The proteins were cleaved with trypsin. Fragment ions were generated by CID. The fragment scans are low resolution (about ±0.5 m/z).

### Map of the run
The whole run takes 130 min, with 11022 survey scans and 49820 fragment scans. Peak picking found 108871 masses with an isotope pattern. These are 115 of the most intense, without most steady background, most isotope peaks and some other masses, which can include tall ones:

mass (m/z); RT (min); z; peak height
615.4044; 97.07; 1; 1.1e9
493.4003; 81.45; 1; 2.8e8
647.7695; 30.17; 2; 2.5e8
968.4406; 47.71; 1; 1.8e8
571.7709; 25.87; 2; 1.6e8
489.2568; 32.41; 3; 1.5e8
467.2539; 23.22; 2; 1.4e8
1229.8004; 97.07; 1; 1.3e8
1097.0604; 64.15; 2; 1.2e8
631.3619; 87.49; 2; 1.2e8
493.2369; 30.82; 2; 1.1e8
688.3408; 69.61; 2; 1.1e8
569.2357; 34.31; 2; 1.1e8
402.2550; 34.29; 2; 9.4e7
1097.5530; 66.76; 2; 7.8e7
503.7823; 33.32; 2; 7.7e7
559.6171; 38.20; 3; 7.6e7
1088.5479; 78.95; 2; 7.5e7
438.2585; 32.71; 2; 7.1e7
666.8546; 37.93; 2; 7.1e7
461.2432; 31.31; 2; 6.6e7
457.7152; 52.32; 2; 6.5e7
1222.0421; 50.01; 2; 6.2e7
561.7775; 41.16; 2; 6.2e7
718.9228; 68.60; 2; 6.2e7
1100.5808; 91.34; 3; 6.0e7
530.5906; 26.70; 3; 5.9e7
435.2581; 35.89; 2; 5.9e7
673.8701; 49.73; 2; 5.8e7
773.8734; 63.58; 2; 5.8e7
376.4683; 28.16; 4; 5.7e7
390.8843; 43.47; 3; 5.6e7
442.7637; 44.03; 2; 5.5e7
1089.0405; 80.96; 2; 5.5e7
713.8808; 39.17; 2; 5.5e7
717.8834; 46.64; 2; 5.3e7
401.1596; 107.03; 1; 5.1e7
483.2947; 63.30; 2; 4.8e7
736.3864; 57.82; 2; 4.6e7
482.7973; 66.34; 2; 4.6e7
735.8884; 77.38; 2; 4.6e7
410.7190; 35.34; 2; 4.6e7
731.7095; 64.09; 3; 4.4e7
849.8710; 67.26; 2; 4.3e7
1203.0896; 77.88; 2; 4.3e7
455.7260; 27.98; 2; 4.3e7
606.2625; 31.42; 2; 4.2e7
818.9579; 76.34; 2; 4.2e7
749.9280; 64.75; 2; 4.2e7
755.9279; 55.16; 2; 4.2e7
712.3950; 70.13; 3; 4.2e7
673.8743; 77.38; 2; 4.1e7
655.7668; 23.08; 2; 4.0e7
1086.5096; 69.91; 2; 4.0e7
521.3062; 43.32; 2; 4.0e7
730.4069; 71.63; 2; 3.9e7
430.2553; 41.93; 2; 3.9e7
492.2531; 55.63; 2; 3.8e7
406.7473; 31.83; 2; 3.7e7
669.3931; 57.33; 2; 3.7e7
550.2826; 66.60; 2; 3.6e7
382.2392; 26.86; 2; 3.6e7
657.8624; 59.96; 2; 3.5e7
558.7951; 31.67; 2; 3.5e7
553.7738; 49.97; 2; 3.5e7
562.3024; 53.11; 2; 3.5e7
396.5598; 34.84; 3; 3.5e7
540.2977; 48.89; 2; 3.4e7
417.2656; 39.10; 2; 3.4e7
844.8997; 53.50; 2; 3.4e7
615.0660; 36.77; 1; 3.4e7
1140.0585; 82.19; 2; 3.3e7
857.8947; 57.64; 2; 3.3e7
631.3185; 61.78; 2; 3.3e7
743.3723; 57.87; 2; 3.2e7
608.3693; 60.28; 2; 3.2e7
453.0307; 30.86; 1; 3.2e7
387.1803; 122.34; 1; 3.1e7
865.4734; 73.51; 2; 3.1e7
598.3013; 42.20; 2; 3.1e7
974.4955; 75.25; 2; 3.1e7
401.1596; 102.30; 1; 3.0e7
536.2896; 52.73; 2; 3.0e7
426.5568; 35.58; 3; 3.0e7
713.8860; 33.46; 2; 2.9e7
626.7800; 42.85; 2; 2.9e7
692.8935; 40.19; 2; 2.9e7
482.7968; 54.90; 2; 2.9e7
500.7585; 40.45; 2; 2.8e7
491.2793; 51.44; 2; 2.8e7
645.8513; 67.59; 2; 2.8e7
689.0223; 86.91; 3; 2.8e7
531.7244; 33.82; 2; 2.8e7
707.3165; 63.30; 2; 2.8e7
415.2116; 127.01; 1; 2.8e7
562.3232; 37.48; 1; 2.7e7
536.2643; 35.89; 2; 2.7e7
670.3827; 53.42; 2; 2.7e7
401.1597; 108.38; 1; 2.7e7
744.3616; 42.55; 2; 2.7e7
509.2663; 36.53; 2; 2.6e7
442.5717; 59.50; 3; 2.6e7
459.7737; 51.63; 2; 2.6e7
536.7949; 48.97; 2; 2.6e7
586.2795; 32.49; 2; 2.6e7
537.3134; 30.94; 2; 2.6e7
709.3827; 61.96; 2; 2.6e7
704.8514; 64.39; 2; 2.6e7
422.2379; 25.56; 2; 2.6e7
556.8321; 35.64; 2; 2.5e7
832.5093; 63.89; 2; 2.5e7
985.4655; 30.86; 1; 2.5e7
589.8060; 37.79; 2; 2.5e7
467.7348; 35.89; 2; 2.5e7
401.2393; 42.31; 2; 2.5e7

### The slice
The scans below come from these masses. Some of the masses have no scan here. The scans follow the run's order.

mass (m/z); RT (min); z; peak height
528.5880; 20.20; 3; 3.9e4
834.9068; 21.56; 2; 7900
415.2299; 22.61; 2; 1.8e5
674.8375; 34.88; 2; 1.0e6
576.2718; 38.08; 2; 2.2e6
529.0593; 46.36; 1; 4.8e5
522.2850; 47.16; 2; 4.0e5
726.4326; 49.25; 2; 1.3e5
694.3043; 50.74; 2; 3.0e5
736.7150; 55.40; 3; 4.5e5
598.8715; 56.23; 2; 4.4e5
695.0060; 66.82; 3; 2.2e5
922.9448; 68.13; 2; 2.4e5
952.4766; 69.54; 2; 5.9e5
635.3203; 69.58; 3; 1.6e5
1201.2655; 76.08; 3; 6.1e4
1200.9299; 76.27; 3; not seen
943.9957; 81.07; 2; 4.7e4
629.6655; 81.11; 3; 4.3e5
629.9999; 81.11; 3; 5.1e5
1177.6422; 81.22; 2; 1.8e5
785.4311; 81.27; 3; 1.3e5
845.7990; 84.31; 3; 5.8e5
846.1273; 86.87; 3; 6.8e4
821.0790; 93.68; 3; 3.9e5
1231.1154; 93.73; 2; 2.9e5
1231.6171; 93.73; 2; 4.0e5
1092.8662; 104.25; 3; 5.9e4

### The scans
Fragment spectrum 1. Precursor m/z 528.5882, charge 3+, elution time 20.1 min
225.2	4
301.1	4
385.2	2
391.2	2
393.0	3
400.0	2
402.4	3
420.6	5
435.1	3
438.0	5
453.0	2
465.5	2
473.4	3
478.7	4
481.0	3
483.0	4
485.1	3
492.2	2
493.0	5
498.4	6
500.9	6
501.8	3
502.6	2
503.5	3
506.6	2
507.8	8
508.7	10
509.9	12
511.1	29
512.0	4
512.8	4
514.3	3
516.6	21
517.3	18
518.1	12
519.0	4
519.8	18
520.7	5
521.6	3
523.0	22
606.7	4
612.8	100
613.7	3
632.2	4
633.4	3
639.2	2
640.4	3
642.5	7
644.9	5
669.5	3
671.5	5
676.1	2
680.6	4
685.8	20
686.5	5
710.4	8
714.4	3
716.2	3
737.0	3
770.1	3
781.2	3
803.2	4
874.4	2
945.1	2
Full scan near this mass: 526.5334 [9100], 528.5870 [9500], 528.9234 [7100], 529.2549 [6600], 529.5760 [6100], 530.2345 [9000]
Fragment assignments: 385.2 [y3]; 514.3 [y4]; 803.2 [y7]; 874.4 [y8]; 225.2 [b2]; 639.2 [b6]; 710.4 [b7]; 523.0 [precursor-H2O^3]
Match: SHAMVLAASDSEHTK, 0.99

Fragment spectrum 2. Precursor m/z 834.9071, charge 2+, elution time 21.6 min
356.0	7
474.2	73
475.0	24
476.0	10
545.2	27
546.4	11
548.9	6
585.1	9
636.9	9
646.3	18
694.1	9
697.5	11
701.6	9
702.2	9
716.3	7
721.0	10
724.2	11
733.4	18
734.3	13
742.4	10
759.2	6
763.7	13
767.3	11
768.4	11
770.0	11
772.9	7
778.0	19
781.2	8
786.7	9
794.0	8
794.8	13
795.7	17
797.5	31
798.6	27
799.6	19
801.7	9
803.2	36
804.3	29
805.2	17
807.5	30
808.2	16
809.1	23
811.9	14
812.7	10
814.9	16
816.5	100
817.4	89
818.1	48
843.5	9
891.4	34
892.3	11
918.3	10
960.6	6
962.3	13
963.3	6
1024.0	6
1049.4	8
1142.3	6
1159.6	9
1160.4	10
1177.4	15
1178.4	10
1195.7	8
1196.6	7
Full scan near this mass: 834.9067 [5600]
Fragment assignments: 474.2 [y4]; 545.2 [y5]; 646.3 [y6]; 733.4 [y7]; 891.4 [y9]; 962.3 [y10]; 1049.4 [y11]; 1195.7 [b14]; 716.3 [y7-NH3]; 918.3 [b11-H2O]; 1177.4 [b14-H2O]; 475.0 [y4 iso1]; 892.3 [y9 iso1]; 963.3 [y10 iso1]; 1178.4 [b14-H2O iso1]; 1196.6 [b14 iso1]
Match: LSSSSSASASASTAPTTR, 0.99

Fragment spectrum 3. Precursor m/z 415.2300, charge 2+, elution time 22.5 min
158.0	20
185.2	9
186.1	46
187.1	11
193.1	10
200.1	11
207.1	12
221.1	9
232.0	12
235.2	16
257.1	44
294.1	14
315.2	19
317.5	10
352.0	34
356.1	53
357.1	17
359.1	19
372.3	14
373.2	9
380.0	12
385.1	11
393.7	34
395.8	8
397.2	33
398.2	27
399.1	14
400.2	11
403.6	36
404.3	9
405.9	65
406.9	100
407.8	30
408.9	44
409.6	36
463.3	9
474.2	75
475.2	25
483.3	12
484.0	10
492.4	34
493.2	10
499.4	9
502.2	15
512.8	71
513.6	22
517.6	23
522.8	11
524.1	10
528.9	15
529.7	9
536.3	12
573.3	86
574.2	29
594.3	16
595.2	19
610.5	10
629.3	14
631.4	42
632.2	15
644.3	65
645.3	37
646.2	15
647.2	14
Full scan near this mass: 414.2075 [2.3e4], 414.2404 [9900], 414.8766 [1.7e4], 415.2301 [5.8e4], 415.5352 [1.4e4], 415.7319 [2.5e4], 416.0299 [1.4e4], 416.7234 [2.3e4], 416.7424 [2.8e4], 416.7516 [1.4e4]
Fragment assignments: 232.0 [y2]; 474.2 [y4]; 573.3 [y5]; 644.3 [y6]; 186.1 [b2]; 257.1 [b3]; 356.1 [b4]; 158.0 [a2 or y1-NH3]; 405.9 [precursor-H2O^2]; 357.1 [b4 iso1]; 475.2 [y4 iso1]; 574.2 [y5 iso1]
Match: NAAVELGR, 0.80

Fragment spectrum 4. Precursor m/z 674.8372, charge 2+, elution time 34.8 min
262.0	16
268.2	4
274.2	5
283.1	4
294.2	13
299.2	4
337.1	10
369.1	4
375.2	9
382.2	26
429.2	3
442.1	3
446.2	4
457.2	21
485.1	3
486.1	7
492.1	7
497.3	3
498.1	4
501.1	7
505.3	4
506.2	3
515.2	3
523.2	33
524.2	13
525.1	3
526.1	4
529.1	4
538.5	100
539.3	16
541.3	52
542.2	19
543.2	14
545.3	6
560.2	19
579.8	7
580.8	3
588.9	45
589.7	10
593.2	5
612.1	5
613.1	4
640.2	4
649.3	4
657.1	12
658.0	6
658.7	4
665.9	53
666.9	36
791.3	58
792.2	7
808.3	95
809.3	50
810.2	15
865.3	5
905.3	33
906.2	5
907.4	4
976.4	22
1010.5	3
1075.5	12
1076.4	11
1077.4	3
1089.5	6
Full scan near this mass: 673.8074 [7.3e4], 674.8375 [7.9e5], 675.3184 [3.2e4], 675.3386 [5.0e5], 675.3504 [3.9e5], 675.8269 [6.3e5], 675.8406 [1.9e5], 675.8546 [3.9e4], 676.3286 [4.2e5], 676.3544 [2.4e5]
Fragment assignments: 498.1 [y3]; 612.1 [y5]; 808.3 [y7]; 1075.5 [y10]; 538.5 [y10^2]; 588.9 [y11^2]; 274.2 [b3]; 442.1 [b5]; 541.3 [b6]; 523.2 [b6-H2O]; 665.9 [precursor-H2O^2]; 524.2 [b6-H2O iso1]; 542.2 [b6 iso1]; 809.3 [y7 iso1]; 1076.4 [y10 iso1]
Match: TATPAVPVGGC[+57.0215]YR, 0.99

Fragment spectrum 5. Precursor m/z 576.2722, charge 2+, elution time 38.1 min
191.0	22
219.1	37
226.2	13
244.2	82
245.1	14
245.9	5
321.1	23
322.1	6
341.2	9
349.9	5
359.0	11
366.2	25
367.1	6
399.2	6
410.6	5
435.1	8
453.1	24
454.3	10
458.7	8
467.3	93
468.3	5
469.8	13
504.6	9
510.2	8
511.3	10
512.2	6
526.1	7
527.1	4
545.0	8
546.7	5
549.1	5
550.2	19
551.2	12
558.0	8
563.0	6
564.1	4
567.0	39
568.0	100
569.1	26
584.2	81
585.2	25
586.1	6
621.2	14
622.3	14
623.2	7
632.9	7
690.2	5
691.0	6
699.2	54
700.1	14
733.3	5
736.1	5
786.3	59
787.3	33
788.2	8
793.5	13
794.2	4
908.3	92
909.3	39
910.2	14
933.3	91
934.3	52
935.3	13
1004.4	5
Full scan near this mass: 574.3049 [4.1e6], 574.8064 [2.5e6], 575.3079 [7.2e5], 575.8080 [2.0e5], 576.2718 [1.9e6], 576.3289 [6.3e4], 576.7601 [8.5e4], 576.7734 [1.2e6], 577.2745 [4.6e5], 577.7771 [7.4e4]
Fragment assignments: 244.2 [y2]; 359.0 [y3]; 584.2 [y5]; 699.2 [y6]; 786.3 [y7]; 933.3 [y8]; 467.3 [y8^2]; 1004.4 [y9]; 219.1 [b2]; 366.2 [b3]; 453.1 [b4]; 908.3 [b8]; 226.2 [y2-H2O]; 435.1 [b4-H2O]; 550.2 [b5-H2O]; 191.0 [a2]; 341.2 [y3-H2O or y6-H2O^2]; 567.0 [precursor-H2O^2]; 367.1 [b3 iso1]; 454.3 [b4 iso1]; 585.2 [y5 iso1]; 700.1 [y6 iso1]; 787.3 [y7 iso1]; 909.3 [b8 iso1]; 934.3 [y8 iso1]
Match: FAFSDPQDPK, 0.99

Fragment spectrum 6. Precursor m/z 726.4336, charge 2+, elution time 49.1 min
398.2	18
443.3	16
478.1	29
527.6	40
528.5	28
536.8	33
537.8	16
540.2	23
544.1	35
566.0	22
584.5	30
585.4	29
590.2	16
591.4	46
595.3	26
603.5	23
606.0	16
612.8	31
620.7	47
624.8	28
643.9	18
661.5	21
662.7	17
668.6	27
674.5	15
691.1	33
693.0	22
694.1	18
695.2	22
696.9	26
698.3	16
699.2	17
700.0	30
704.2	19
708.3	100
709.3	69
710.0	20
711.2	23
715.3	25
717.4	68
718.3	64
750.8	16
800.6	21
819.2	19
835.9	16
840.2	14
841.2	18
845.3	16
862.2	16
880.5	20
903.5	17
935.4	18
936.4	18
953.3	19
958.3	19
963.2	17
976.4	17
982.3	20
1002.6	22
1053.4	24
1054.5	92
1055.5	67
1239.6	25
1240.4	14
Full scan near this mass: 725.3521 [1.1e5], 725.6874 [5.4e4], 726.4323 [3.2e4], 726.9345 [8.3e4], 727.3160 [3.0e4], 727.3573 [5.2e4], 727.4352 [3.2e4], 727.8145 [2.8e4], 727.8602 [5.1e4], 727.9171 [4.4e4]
Fragment assignments: no ion series assigned
Match: unassigned

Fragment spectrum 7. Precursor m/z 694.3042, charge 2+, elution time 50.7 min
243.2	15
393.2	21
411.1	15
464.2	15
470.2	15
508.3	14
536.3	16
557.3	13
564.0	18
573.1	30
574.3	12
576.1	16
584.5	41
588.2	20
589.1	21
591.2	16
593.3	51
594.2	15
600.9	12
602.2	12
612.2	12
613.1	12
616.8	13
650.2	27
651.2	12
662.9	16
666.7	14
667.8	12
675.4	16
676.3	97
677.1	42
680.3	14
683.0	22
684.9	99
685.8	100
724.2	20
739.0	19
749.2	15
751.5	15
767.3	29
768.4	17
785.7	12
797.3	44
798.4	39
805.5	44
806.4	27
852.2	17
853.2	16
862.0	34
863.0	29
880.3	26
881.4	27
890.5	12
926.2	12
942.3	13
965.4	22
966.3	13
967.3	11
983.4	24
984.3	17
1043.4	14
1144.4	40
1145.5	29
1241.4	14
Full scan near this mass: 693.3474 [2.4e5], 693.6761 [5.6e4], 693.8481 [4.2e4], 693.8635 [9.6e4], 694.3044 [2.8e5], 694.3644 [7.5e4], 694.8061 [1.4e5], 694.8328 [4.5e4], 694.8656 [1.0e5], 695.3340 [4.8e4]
Fragment assignments: 393.2 [y3]; 464.2 [y4]; 650.2 [y6]; 797.3 [y7]; 926.2 [y8]; 983.4 [y9]; 593.3 [y11^2]; 591.2 [b6]; 1241.4 [b12]; 965.4 [y9-H2O]; 573.1 [b6-H2O]; 684.9 [precursor-H2O^2]; 574.3 [b6-H2O iso1]; 651.2 [y6 iso1]; 966.3 [y9-H2O iso1]; 984.3 [y9 iso1]
Match: DSSDGEFDAAFVK, 0.99

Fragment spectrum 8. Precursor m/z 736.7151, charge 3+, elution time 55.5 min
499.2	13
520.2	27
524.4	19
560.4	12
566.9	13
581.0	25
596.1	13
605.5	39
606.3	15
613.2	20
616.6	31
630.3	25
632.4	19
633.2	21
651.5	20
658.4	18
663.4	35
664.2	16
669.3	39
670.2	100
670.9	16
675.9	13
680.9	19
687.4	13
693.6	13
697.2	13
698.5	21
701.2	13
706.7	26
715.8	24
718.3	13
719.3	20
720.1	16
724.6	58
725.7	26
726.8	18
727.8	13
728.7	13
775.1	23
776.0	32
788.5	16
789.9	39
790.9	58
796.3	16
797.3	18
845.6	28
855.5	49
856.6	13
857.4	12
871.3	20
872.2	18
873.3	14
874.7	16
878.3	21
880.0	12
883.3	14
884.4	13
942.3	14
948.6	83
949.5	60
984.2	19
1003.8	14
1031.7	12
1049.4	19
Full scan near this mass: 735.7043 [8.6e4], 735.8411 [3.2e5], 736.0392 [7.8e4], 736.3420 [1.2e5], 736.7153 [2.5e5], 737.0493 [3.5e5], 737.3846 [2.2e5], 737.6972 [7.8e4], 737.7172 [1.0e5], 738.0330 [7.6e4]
Fragment assignments: 520.2 [y5]; 633.2 [y6]; 796.3 [y7]; 883.3 [y8]; 984.2 [y9]; 605.5 [y12^2]; 669.3 [y13^2]; 789.9 [y15^2]; 855.5 [y16^2]; 948.6 [y17^2]; 499.2 [b4]; 630.3 [b5]; 871.3 [b7]; 663.4 [b12^2]; 788.5 [b14^2]; 1031.7 [b19^2]
Match: IAQWMLQKPGATSYIGC[+57.0215]VGK, 0.99

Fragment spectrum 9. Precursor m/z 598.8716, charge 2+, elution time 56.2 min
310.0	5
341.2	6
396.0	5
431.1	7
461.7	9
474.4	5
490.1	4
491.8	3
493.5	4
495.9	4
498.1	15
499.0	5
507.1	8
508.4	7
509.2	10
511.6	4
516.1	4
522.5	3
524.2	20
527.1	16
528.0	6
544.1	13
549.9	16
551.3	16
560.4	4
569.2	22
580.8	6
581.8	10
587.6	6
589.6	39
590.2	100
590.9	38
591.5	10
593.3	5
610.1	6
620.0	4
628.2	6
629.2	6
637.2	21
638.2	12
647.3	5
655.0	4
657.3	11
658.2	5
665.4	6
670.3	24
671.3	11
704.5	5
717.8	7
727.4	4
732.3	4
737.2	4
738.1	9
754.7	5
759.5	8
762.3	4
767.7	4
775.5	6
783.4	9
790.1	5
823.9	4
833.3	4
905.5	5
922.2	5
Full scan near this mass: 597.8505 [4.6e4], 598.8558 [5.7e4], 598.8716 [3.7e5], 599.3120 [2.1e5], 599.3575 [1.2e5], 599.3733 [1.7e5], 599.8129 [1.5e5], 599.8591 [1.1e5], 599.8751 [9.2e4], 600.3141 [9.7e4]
Fragment assignments: 569.2 [y5]; 670.3 [y6]; 783.4 [y7]; 507.1 [y10^2]; 527.1 [b6]; 628.2 [b7]; 551.3 [y5-H2O]; 396.0 [b5-H2O]; 509.2 [b6-H2O]; 590.2 [precursor-H2O^2]; 528.0 [b6 iso1]; 671.3 [y6 iso1]
Match: ALAGTLTPAILR, 0.90

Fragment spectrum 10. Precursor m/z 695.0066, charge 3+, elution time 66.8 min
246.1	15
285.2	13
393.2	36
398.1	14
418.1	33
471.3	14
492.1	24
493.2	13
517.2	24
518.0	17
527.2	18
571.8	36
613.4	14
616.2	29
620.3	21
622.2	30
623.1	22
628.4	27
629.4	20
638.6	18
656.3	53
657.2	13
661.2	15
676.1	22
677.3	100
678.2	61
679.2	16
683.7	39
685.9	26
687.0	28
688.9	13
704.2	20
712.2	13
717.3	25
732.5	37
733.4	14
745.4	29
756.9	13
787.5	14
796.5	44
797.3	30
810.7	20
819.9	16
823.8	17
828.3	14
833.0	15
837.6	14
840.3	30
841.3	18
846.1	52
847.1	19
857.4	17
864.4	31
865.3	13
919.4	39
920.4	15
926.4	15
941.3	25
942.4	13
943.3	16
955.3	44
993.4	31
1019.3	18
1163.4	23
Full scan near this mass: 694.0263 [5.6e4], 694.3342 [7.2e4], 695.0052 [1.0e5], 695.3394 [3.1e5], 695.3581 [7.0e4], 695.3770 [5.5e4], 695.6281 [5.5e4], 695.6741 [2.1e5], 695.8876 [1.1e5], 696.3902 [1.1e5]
Fragment assignments: 246.1 [y2]; 393.2 [y3]; 492.1 [y4]; 620.3 [y5]; 677.3 [y6]; 840.3 [y7]; 941.3 [y8]; 471.3 [y8^2]; 571.8 [b9^2]; 622.2 [b10^2]; 704.2 [b11^2]; 732.5 [b12^2]; 796.5 [b13^2]; 846.1 [b14^2]; 919.4 [b15^2]; 955.3 [b16^2]; 841.3 [y7 iso1]; 942.4 [y8 iso1]
Match: LHLGDYQWETYGQVFAR, 0.99

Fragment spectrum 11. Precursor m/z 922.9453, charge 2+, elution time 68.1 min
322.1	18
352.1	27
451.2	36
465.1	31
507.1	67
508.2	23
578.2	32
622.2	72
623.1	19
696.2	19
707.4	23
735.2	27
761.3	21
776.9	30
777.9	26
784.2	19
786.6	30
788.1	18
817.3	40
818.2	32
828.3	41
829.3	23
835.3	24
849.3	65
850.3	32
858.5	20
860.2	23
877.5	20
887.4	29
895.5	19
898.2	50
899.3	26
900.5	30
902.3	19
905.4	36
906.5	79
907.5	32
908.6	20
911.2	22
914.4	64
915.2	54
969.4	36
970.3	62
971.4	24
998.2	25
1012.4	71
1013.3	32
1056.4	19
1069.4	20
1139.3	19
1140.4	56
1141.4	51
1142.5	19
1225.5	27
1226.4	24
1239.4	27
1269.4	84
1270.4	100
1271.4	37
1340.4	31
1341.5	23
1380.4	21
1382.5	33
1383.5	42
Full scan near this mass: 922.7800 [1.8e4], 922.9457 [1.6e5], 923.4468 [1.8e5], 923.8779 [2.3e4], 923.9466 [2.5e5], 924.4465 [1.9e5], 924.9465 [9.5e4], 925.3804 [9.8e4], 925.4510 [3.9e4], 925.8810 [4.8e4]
Fragment assignments: 696.2 [y6]; 898.2 [y8]; 969.4 [y9]; 858.5 [b7-H2O]; 899.3 [y8 iso1]
Match: QYVWEAVADSSSYAIR, 0.90

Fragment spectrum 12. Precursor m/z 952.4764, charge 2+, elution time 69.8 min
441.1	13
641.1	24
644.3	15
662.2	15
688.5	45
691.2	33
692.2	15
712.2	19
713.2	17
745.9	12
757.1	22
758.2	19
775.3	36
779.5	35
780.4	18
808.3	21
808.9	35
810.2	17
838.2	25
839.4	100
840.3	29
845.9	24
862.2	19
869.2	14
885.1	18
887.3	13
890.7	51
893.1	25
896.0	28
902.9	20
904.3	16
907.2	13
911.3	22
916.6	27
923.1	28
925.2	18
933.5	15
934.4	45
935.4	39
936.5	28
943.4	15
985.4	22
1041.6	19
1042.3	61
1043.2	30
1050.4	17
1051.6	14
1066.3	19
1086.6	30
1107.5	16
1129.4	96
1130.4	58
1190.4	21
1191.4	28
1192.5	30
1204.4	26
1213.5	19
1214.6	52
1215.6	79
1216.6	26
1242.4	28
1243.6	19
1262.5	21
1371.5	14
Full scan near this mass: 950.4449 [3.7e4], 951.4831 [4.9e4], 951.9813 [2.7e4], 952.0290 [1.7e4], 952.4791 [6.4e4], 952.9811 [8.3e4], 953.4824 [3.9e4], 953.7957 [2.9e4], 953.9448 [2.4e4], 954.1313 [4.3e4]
Fragment assignments: 691.2 [y6]; 838.2 [y7]; 985.4 [y8]; 1042.3 [y9]; 1129.4 [y10]; 1242.4 [y11]; 839.4 [y16^2]; 896.0 [y17^2]; 662.2 [b7]; 775.3 [b8]; 1066.3 [b11]; 1213.5 [b12]; 644.3 [b7-H2O]; 943.4 [precursor-H2O^2]; 692.2 [y6 iso1]; 1043.2 [y9 iso1]; 1130.4 [y10 iso1]
Match: IIYGSGAISGFFSQDDVK, 0.99

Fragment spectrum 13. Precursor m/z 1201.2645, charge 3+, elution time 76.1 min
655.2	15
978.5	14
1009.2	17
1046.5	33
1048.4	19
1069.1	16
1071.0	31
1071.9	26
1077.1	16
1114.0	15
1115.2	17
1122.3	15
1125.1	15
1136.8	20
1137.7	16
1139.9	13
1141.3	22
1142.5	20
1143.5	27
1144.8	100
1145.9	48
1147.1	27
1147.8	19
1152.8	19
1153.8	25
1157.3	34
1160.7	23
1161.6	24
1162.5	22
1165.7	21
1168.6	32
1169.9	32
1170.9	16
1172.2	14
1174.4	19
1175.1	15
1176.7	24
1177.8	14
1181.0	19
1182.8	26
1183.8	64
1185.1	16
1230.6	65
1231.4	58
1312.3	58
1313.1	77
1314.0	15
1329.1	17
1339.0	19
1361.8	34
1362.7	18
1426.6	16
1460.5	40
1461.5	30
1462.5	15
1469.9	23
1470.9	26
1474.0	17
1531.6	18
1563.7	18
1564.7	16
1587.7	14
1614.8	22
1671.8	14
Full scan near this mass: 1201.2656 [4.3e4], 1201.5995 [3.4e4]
Fragment assignments: 1587.7 [y14]; 1144.8 [y20^2]; 1230.6 [y22^2]; 1312.3 [y23^2]; 1426.6 [y25^2]; 1469.9 [y26^2]; 1563.7 [y28^2]; 978.5 [b9]; 1339.0 [b23^2]; 1474.0 [b26^2]; 1361.8 [y12 or y24^2]
Match: FLLTSTSEVYGDPLQHPQPESYWGNVNPIGVR as its M+1 isotope, 0.60

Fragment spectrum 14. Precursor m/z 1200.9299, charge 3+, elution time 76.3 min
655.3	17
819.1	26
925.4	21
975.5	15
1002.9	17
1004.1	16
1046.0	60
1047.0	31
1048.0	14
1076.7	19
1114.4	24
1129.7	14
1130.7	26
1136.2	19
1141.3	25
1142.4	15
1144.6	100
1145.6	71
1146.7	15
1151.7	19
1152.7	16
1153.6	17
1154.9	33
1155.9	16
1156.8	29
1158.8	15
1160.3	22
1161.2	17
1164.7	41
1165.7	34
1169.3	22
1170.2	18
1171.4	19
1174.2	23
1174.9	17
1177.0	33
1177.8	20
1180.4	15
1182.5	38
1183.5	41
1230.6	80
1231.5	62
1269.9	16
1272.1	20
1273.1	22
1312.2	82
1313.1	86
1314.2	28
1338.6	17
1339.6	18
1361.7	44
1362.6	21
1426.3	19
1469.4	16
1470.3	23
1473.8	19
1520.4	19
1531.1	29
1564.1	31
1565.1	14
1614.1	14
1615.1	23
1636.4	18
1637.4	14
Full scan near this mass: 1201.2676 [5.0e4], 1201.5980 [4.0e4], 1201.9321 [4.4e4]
Fragment assignments: 655.3 [y6]; 925.4 [y9]; 1361.7 [y12]; 975.5 [y17^2]; 1144.6 [y20^2]; 1230.6 [y22^2]; 1312.2 [y23^2]; 1426.3 [y25^2]; 1520.4 [y27^2]; 1564.1 [y28^2]; 1076.7 [y29^3]; 1114.4 [y30^3]; 1338.6 [b23^2]; 1531.1 [b27^2]; 1473.8 [b26^2 or y13-NH3]; 1362.6 [y12 iso1]
Match: FLLTSTSEVYGDPLQHPQPESYWGNVNPIGVR, 0.90

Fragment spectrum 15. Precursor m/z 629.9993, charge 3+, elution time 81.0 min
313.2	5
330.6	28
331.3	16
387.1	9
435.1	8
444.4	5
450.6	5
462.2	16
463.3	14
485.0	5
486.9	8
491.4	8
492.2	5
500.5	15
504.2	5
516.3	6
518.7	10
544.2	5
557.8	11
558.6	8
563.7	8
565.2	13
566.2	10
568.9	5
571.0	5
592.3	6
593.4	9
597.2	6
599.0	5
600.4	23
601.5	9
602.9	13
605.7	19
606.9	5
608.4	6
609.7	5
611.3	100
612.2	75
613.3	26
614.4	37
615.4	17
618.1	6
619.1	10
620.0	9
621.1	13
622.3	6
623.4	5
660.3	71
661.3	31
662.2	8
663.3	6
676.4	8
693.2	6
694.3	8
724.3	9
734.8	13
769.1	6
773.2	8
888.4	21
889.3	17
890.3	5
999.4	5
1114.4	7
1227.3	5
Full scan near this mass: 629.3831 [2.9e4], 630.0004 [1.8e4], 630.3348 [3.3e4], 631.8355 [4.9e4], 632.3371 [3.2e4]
Fragment assignments: 435.1 [y3]; 660.3 [y5]; 330.6 [y5^2]; 387.1 [y6^2]; 888.4 [y7]; 999.4 [b8]; 500.5 [b8^2]; 1114.4 [b9]; 557.8 [b9^2]; 614.4 [b10^2]; 661.3 [y5 iso1]
Match: FKFDFTNVDLPQFLR as its M+1 isotope, 0.99

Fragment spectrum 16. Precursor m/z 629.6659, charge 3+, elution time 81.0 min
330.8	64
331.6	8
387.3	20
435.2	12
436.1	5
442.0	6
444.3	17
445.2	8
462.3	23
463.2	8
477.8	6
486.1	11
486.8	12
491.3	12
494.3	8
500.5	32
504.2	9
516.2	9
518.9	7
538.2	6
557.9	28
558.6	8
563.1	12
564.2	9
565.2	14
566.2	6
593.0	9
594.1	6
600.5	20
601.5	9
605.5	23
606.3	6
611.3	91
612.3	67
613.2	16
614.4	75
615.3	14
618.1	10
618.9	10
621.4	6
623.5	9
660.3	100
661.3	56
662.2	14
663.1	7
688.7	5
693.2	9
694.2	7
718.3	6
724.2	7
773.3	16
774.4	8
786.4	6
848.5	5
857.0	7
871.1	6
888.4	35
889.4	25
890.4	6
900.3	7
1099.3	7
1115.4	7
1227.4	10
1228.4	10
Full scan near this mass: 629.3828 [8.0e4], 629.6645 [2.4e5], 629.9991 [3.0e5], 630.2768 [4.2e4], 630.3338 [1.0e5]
Fragment assignments: 435.2 [y3]; 563.1 [y4]; 660.3 [y5]; 330.8 [y5^2]; 773.3 [y6]; 387.3 [y6^2]; 888.4 [y7]; 494.3 [y8^2]; 538.2 [b4]; 786.4 [b6]; 900.3 [b7]; 500.5 [b8^2]; 557.9 [b9^2]; 1227.4 [b10]; 614.4 [b10^2]; 857.0 [b14^2]; 491.3 [b8-H2O^2]; 661.3 [y5 iso1]; 774.4 [y6 iso1]; 889.4 [y7 iso1]; 1228.4 [b10 iso1]
Match: FKFDFTNVDLPQFLR, 0.99

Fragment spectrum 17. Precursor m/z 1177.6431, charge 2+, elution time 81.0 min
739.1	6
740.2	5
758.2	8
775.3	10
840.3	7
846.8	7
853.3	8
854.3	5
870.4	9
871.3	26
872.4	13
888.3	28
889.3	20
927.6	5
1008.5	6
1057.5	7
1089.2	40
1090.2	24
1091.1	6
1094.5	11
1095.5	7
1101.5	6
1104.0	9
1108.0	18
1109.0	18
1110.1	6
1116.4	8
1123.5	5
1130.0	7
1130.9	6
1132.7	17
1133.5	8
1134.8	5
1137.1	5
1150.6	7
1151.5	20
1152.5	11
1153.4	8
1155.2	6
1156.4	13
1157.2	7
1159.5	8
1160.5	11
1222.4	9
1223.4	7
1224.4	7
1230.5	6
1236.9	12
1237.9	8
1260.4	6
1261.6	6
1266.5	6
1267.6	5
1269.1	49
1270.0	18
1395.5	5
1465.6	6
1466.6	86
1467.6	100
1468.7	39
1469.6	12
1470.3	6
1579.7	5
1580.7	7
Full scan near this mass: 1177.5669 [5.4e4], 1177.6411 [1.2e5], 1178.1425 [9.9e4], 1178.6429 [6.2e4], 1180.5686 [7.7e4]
Fragment assignments: 1094.5 [y10]; 1151.5 [y11]; 1466.6 [y14]; 1579.7 [y15]; 1104.0 [y21^2]; 775.3 [b7]; 888.3 [b8]; 1132.7 [b10]; 758.2 [b7-NH3]; 870.4 [b8-H2O]; 871.3 [b8-NH3]; 872.4 [b8-NH3 iso1]; 889.3 [b8 iso1]; 1095.5 [y10 iso1]; 1152.5 [y11 iso1]; 1580.7 [y15 iso1]
Match: FLDTNLAIPFAGPPLNTPSLQK, 0.90

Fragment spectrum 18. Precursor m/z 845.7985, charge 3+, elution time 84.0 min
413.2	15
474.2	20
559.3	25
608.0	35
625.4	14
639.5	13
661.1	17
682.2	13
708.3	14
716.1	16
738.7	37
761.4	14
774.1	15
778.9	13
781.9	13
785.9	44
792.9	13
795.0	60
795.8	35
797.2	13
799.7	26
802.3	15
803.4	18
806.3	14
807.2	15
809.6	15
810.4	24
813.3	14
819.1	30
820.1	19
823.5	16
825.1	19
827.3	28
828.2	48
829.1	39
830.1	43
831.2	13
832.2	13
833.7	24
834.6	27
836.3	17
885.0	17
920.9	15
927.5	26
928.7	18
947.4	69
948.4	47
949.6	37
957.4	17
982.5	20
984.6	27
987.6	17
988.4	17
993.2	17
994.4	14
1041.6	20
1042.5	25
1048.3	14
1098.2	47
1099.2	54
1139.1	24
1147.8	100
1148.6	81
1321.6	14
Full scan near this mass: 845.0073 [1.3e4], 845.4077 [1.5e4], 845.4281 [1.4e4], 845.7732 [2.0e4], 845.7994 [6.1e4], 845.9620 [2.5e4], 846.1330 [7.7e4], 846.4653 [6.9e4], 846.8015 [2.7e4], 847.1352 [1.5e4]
Fragment assignments: 947.4 [y8]; 474.2 [y8^2]; 608.0 [y11^2]; 927.5 [y17^2]; 1041.6 [y19^2]; 1098.2 [y20^2]; 1147.8 [y21^2]; 682.2 [b6]; 1321.6 [b12]; 738.7 [b14^2]; 795.0 [b15^2]; 785.9 [b15-H2O^2]; 834.6 [b16-H2O^2]; 948.4 [y8 iso1]
Match: LQVLDLSSNHLTGPIPDFLSQIK, 0.90

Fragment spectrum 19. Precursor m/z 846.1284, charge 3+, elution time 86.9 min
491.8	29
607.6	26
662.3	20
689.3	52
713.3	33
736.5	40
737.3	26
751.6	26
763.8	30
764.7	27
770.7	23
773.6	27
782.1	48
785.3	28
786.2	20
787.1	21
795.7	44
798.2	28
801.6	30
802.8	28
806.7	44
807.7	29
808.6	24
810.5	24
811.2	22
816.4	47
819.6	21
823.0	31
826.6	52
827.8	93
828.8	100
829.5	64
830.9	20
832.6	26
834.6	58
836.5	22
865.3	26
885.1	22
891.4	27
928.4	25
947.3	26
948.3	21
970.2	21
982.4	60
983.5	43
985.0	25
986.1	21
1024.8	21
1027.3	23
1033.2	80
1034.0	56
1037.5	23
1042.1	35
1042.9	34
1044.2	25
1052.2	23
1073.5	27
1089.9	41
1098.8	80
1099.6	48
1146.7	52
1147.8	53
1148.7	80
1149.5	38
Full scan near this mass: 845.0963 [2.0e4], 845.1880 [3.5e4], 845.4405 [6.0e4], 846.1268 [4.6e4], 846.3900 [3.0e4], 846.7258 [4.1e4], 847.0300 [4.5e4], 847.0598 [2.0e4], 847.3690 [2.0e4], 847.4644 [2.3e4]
Fragment assignments: 947.3 [y8]; 928.4 [y17^2]; 985.0 [y18^2]; 1042.1 [y19^2]; 1098.8 [y20^2]; 662.3 [b12^2]; 795.7 [b15^2]
Match: LQVLDLSSN[+0.9840]HLTGPIPDFLSQIK, 0.15 / LQVLDLSSNHLTGPIPDFLSQ[+0.9840]IK, 0.10
Same sequence; the site is what is uncertain.

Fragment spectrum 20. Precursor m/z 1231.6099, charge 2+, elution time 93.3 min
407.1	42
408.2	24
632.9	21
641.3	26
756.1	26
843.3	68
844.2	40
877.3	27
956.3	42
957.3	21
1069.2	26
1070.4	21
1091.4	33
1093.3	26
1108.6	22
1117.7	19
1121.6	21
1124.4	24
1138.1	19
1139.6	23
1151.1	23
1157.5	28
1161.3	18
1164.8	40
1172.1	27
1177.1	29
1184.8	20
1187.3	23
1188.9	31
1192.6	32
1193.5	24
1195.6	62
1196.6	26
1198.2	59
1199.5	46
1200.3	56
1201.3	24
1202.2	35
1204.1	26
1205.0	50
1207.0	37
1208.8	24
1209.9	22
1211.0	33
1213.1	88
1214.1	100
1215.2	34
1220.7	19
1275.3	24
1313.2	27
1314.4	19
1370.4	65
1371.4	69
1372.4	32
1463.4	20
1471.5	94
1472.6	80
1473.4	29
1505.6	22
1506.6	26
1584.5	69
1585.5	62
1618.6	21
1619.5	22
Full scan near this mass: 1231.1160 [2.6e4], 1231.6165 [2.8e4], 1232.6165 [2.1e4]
Fragment assignments: 407.1 [y3]; 641.3 [y5]; 756.1 [y6]; 843.3 [y7]; 956.3 [y8]; 1069.2 [y9]; 1198.2 [y10]; 1313.2 [y11]; 1370.4 [y12]; 1471.5 [y13]; 1584.5 [y14]; 877.3 [b7]; 1091.4 [b9]; 1505.6 [b13]; 1618.6 [b14]; 844.2 [y7 iso1]; 957.3 [y8 iso1]; 1070.4 [y9 iso1]; 1314.4 [y11 iso1]; 1371.4 [y12 iso1]; 1472.6 [y13 iso1]; 1585.5 [y14 iso1]; 1619.5 [b14 iso1]
Match: MLLYQDIITGDELLSDSFPYK as its M+1 isotope, 0.75

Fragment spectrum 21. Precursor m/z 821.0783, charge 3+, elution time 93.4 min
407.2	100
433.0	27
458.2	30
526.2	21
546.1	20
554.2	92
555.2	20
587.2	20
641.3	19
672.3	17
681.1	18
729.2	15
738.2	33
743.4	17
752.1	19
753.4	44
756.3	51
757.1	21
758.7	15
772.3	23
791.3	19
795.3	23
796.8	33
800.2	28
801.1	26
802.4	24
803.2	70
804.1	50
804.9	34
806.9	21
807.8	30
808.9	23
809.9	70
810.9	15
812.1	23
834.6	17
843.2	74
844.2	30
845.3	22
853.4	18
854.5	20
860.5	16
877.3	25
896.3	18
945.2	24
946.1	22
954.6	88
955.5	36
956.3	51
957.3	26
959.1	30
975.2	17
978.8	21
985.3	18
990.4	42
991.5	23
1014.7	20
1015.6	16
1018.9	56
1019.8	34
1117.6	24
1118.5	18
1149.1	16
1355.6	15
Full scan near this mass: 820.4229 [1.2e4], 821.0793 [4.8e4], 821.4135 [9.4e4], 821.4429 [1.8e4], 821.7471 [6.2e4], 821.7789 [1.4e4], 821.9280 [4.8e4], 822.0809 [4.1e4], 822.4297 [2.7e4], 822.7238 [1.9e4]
Fragment assignments: 407.2 [y3]; 554.2 [y4]; 641.3 [y5]; 756.3 [y6]; 843.2 [y7]; 956.3 [y8]; 877.3 [b7]; 990.4 [b8]; 753.4 [b13^2]; 809.9 [b14^2]; 853.4 [b15^2]; 954.6 [b17^2]; 1018.9 [b18-H2O^2]; 1149.1 [b20-H2O^2]; 555.2 [y4 iso1]; 844.2 [y7 iso1]; 957.3 [y8 iso1]; 991.5 [b8 iso1]
Match: MLLYQDIITGDELLSDSFPYK, 0.90

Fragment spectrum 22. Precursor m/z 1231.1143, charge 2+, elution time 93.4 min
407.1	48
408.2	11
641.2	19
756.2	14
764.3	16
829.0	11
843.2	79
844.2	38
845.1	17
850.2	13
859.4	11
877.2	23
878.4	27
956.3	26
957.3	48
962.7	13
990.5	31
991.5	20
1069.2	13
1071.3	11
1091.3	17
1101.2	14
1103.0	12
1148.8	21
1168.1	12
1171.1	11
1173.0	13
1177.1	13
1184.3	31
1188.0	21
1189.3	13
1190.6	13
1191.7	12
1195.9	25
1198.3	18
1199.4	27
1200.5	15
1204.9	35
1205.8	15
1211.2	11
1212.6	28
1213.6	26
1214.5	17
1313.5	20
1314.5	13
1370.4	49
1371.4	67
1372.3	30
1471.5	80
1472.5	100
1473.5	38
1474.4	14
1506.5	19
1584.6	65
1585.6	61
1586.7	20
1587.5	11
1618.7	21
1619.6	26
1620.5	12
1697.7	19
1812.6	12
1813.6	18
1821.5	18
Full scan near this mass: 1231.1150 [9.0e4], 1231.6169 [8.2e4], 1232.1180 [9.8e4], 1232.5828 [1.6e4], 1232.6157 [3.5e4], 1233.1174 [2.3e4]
Same neutral mass as scan 21, in a different charge state and at about the same time. Recurring here: that scan's b7, b8, y3, y5, y6, y7 and y8.
Fragment assignments: 407.1 [y3]; 641.2 [y5]; 756.2 [y6]; 843.2 [y7]; 956.3 [y8]; 1069.2 [y9]; 1198.3 [y10]; 1313.5 [y11]; 1370.4 [y12]; 1471.5 [y13]; 1584.6 [y14]; 1697.7 [y15]; 1812.6 [y16]; 764.3 [b6]; 877.2 [b7]; 990.5 [b8]; 1091.3 [b9]; 1618.7 [b14]; 859.4 [b7-H2O]; 408.2 [y3 iso1]; 844.2 [y7 iso1]; 991.5 [b8 iso1]; 1314.5 [y11 iso1]; 1585.6 [y14 iso1]; 1619.6 [b14 iso1]
Match: MLLYQDIITGDELLSDSFPYK, 0.99

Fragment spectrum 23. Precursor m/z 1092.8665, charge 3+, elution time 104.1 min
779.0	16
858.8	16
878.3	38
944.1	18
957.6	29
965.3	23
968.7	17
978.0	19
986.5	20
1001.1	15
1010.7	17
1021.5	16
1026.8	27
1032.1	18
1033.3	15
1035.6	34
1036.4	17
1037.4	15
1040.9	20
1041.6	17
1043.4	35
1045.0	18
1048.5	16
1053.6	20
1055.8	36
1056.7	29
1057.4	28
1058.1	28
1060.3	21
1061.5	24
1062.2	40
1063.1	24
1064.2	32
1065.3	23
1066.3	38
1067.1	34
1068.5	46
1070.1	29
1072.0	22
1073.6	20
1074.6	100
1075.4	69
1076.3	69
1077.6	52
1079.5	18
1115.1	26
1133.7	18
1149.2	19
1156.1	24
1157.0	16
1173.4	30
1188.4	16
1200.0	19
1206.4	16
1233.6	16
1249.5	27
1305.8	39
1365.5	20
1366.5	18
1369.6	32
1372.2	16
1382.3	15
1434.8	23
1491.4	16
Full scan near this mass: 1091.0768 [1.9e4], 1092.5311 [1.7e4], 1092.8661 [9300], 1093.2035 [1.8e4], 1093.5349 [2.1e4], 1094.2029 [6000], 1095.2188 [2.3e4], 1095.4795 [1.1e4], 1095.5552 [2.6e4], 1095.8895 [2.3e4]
Fragment assignments: 878.3 [y7]; 1035.6 [b19^2]; 1156.1 [b21^2]; 1249.5 [b23^2]; 1305.8 [b24^2]; 1369.6 [b25^2]
Match: MKNDPAFSYDETVQTAISALQSVLQEDFK as its M+1 isotope, 0.50

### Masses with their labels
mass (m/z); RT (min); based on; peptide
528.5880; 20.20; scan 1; SHAMVLAASDSEHTK
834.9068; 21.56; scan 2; LSSSSSASASASTAPTTR
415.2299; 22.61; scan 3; NAAVELGR (uncertain)
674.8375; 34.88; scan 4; TATPAVPVGGC[+57.0215]YR
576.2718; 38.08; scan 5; FAFSDPQDPK
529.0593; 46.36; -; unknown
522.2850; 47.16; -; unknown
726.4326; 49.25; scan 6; unknown
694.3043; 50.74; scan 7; DSSDGEFDAAFVK
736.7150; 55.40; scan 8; IAQWMLQKPGATSYIGC[+57.0215]VGK
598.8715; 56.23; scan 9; ALAGTLTPAILR
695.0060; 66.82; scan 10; LHLGDYQWETYGQVFAR
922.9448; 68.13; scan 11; QYVWEAVADSSSYAIR
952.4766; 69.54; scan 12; IIYGSGAISGFFSQDDVK
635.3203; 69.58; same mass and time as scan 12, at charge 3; IIYGSGAISGFFSQDDVK
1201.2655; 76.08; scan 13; FLLTSTSEVYGDPLQHPQPESYWGNVNPIGVR as its M+1 isotope (uncertain)
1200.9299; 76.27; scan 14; FLLTSTSEVYGDPLQHPQPESYWGNVNPIGVR
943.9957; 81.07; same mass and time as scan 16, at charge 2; FKFDFTNVDLPQFLR
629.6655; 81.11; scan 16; FKFDFTNVDLPQFLR
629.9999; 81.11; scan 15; FKFDFTNVDLPQFLR as its M+1 isotope
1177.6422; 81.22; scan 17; FLDTNLAIPFAGPPLNTPSLQK
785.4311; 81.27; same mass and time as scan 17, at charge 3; FLDTNLAIPFAGPPLNTPSLQK
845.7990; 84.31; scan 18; LQVLDLSSNHLTGPIPDFLSQIK
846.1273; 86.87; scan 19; LQVLDLSSN[+0.9840]HLTGPIPDFLSQIK (only a guess)
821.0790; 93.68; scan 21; MLLYQDIITGDELLSDSFPYK
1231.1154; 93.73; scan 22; MLLYQDIITGDELLSDSFPYK
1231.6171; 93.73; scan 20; MLLYQDIITGDELLSDSFPYK as its M+1 isotope (uncertain)
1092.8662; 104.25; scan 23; MKNDPAFSYDETVQTAISALQSVLQEDFK as its M+1 isotope (uncertain)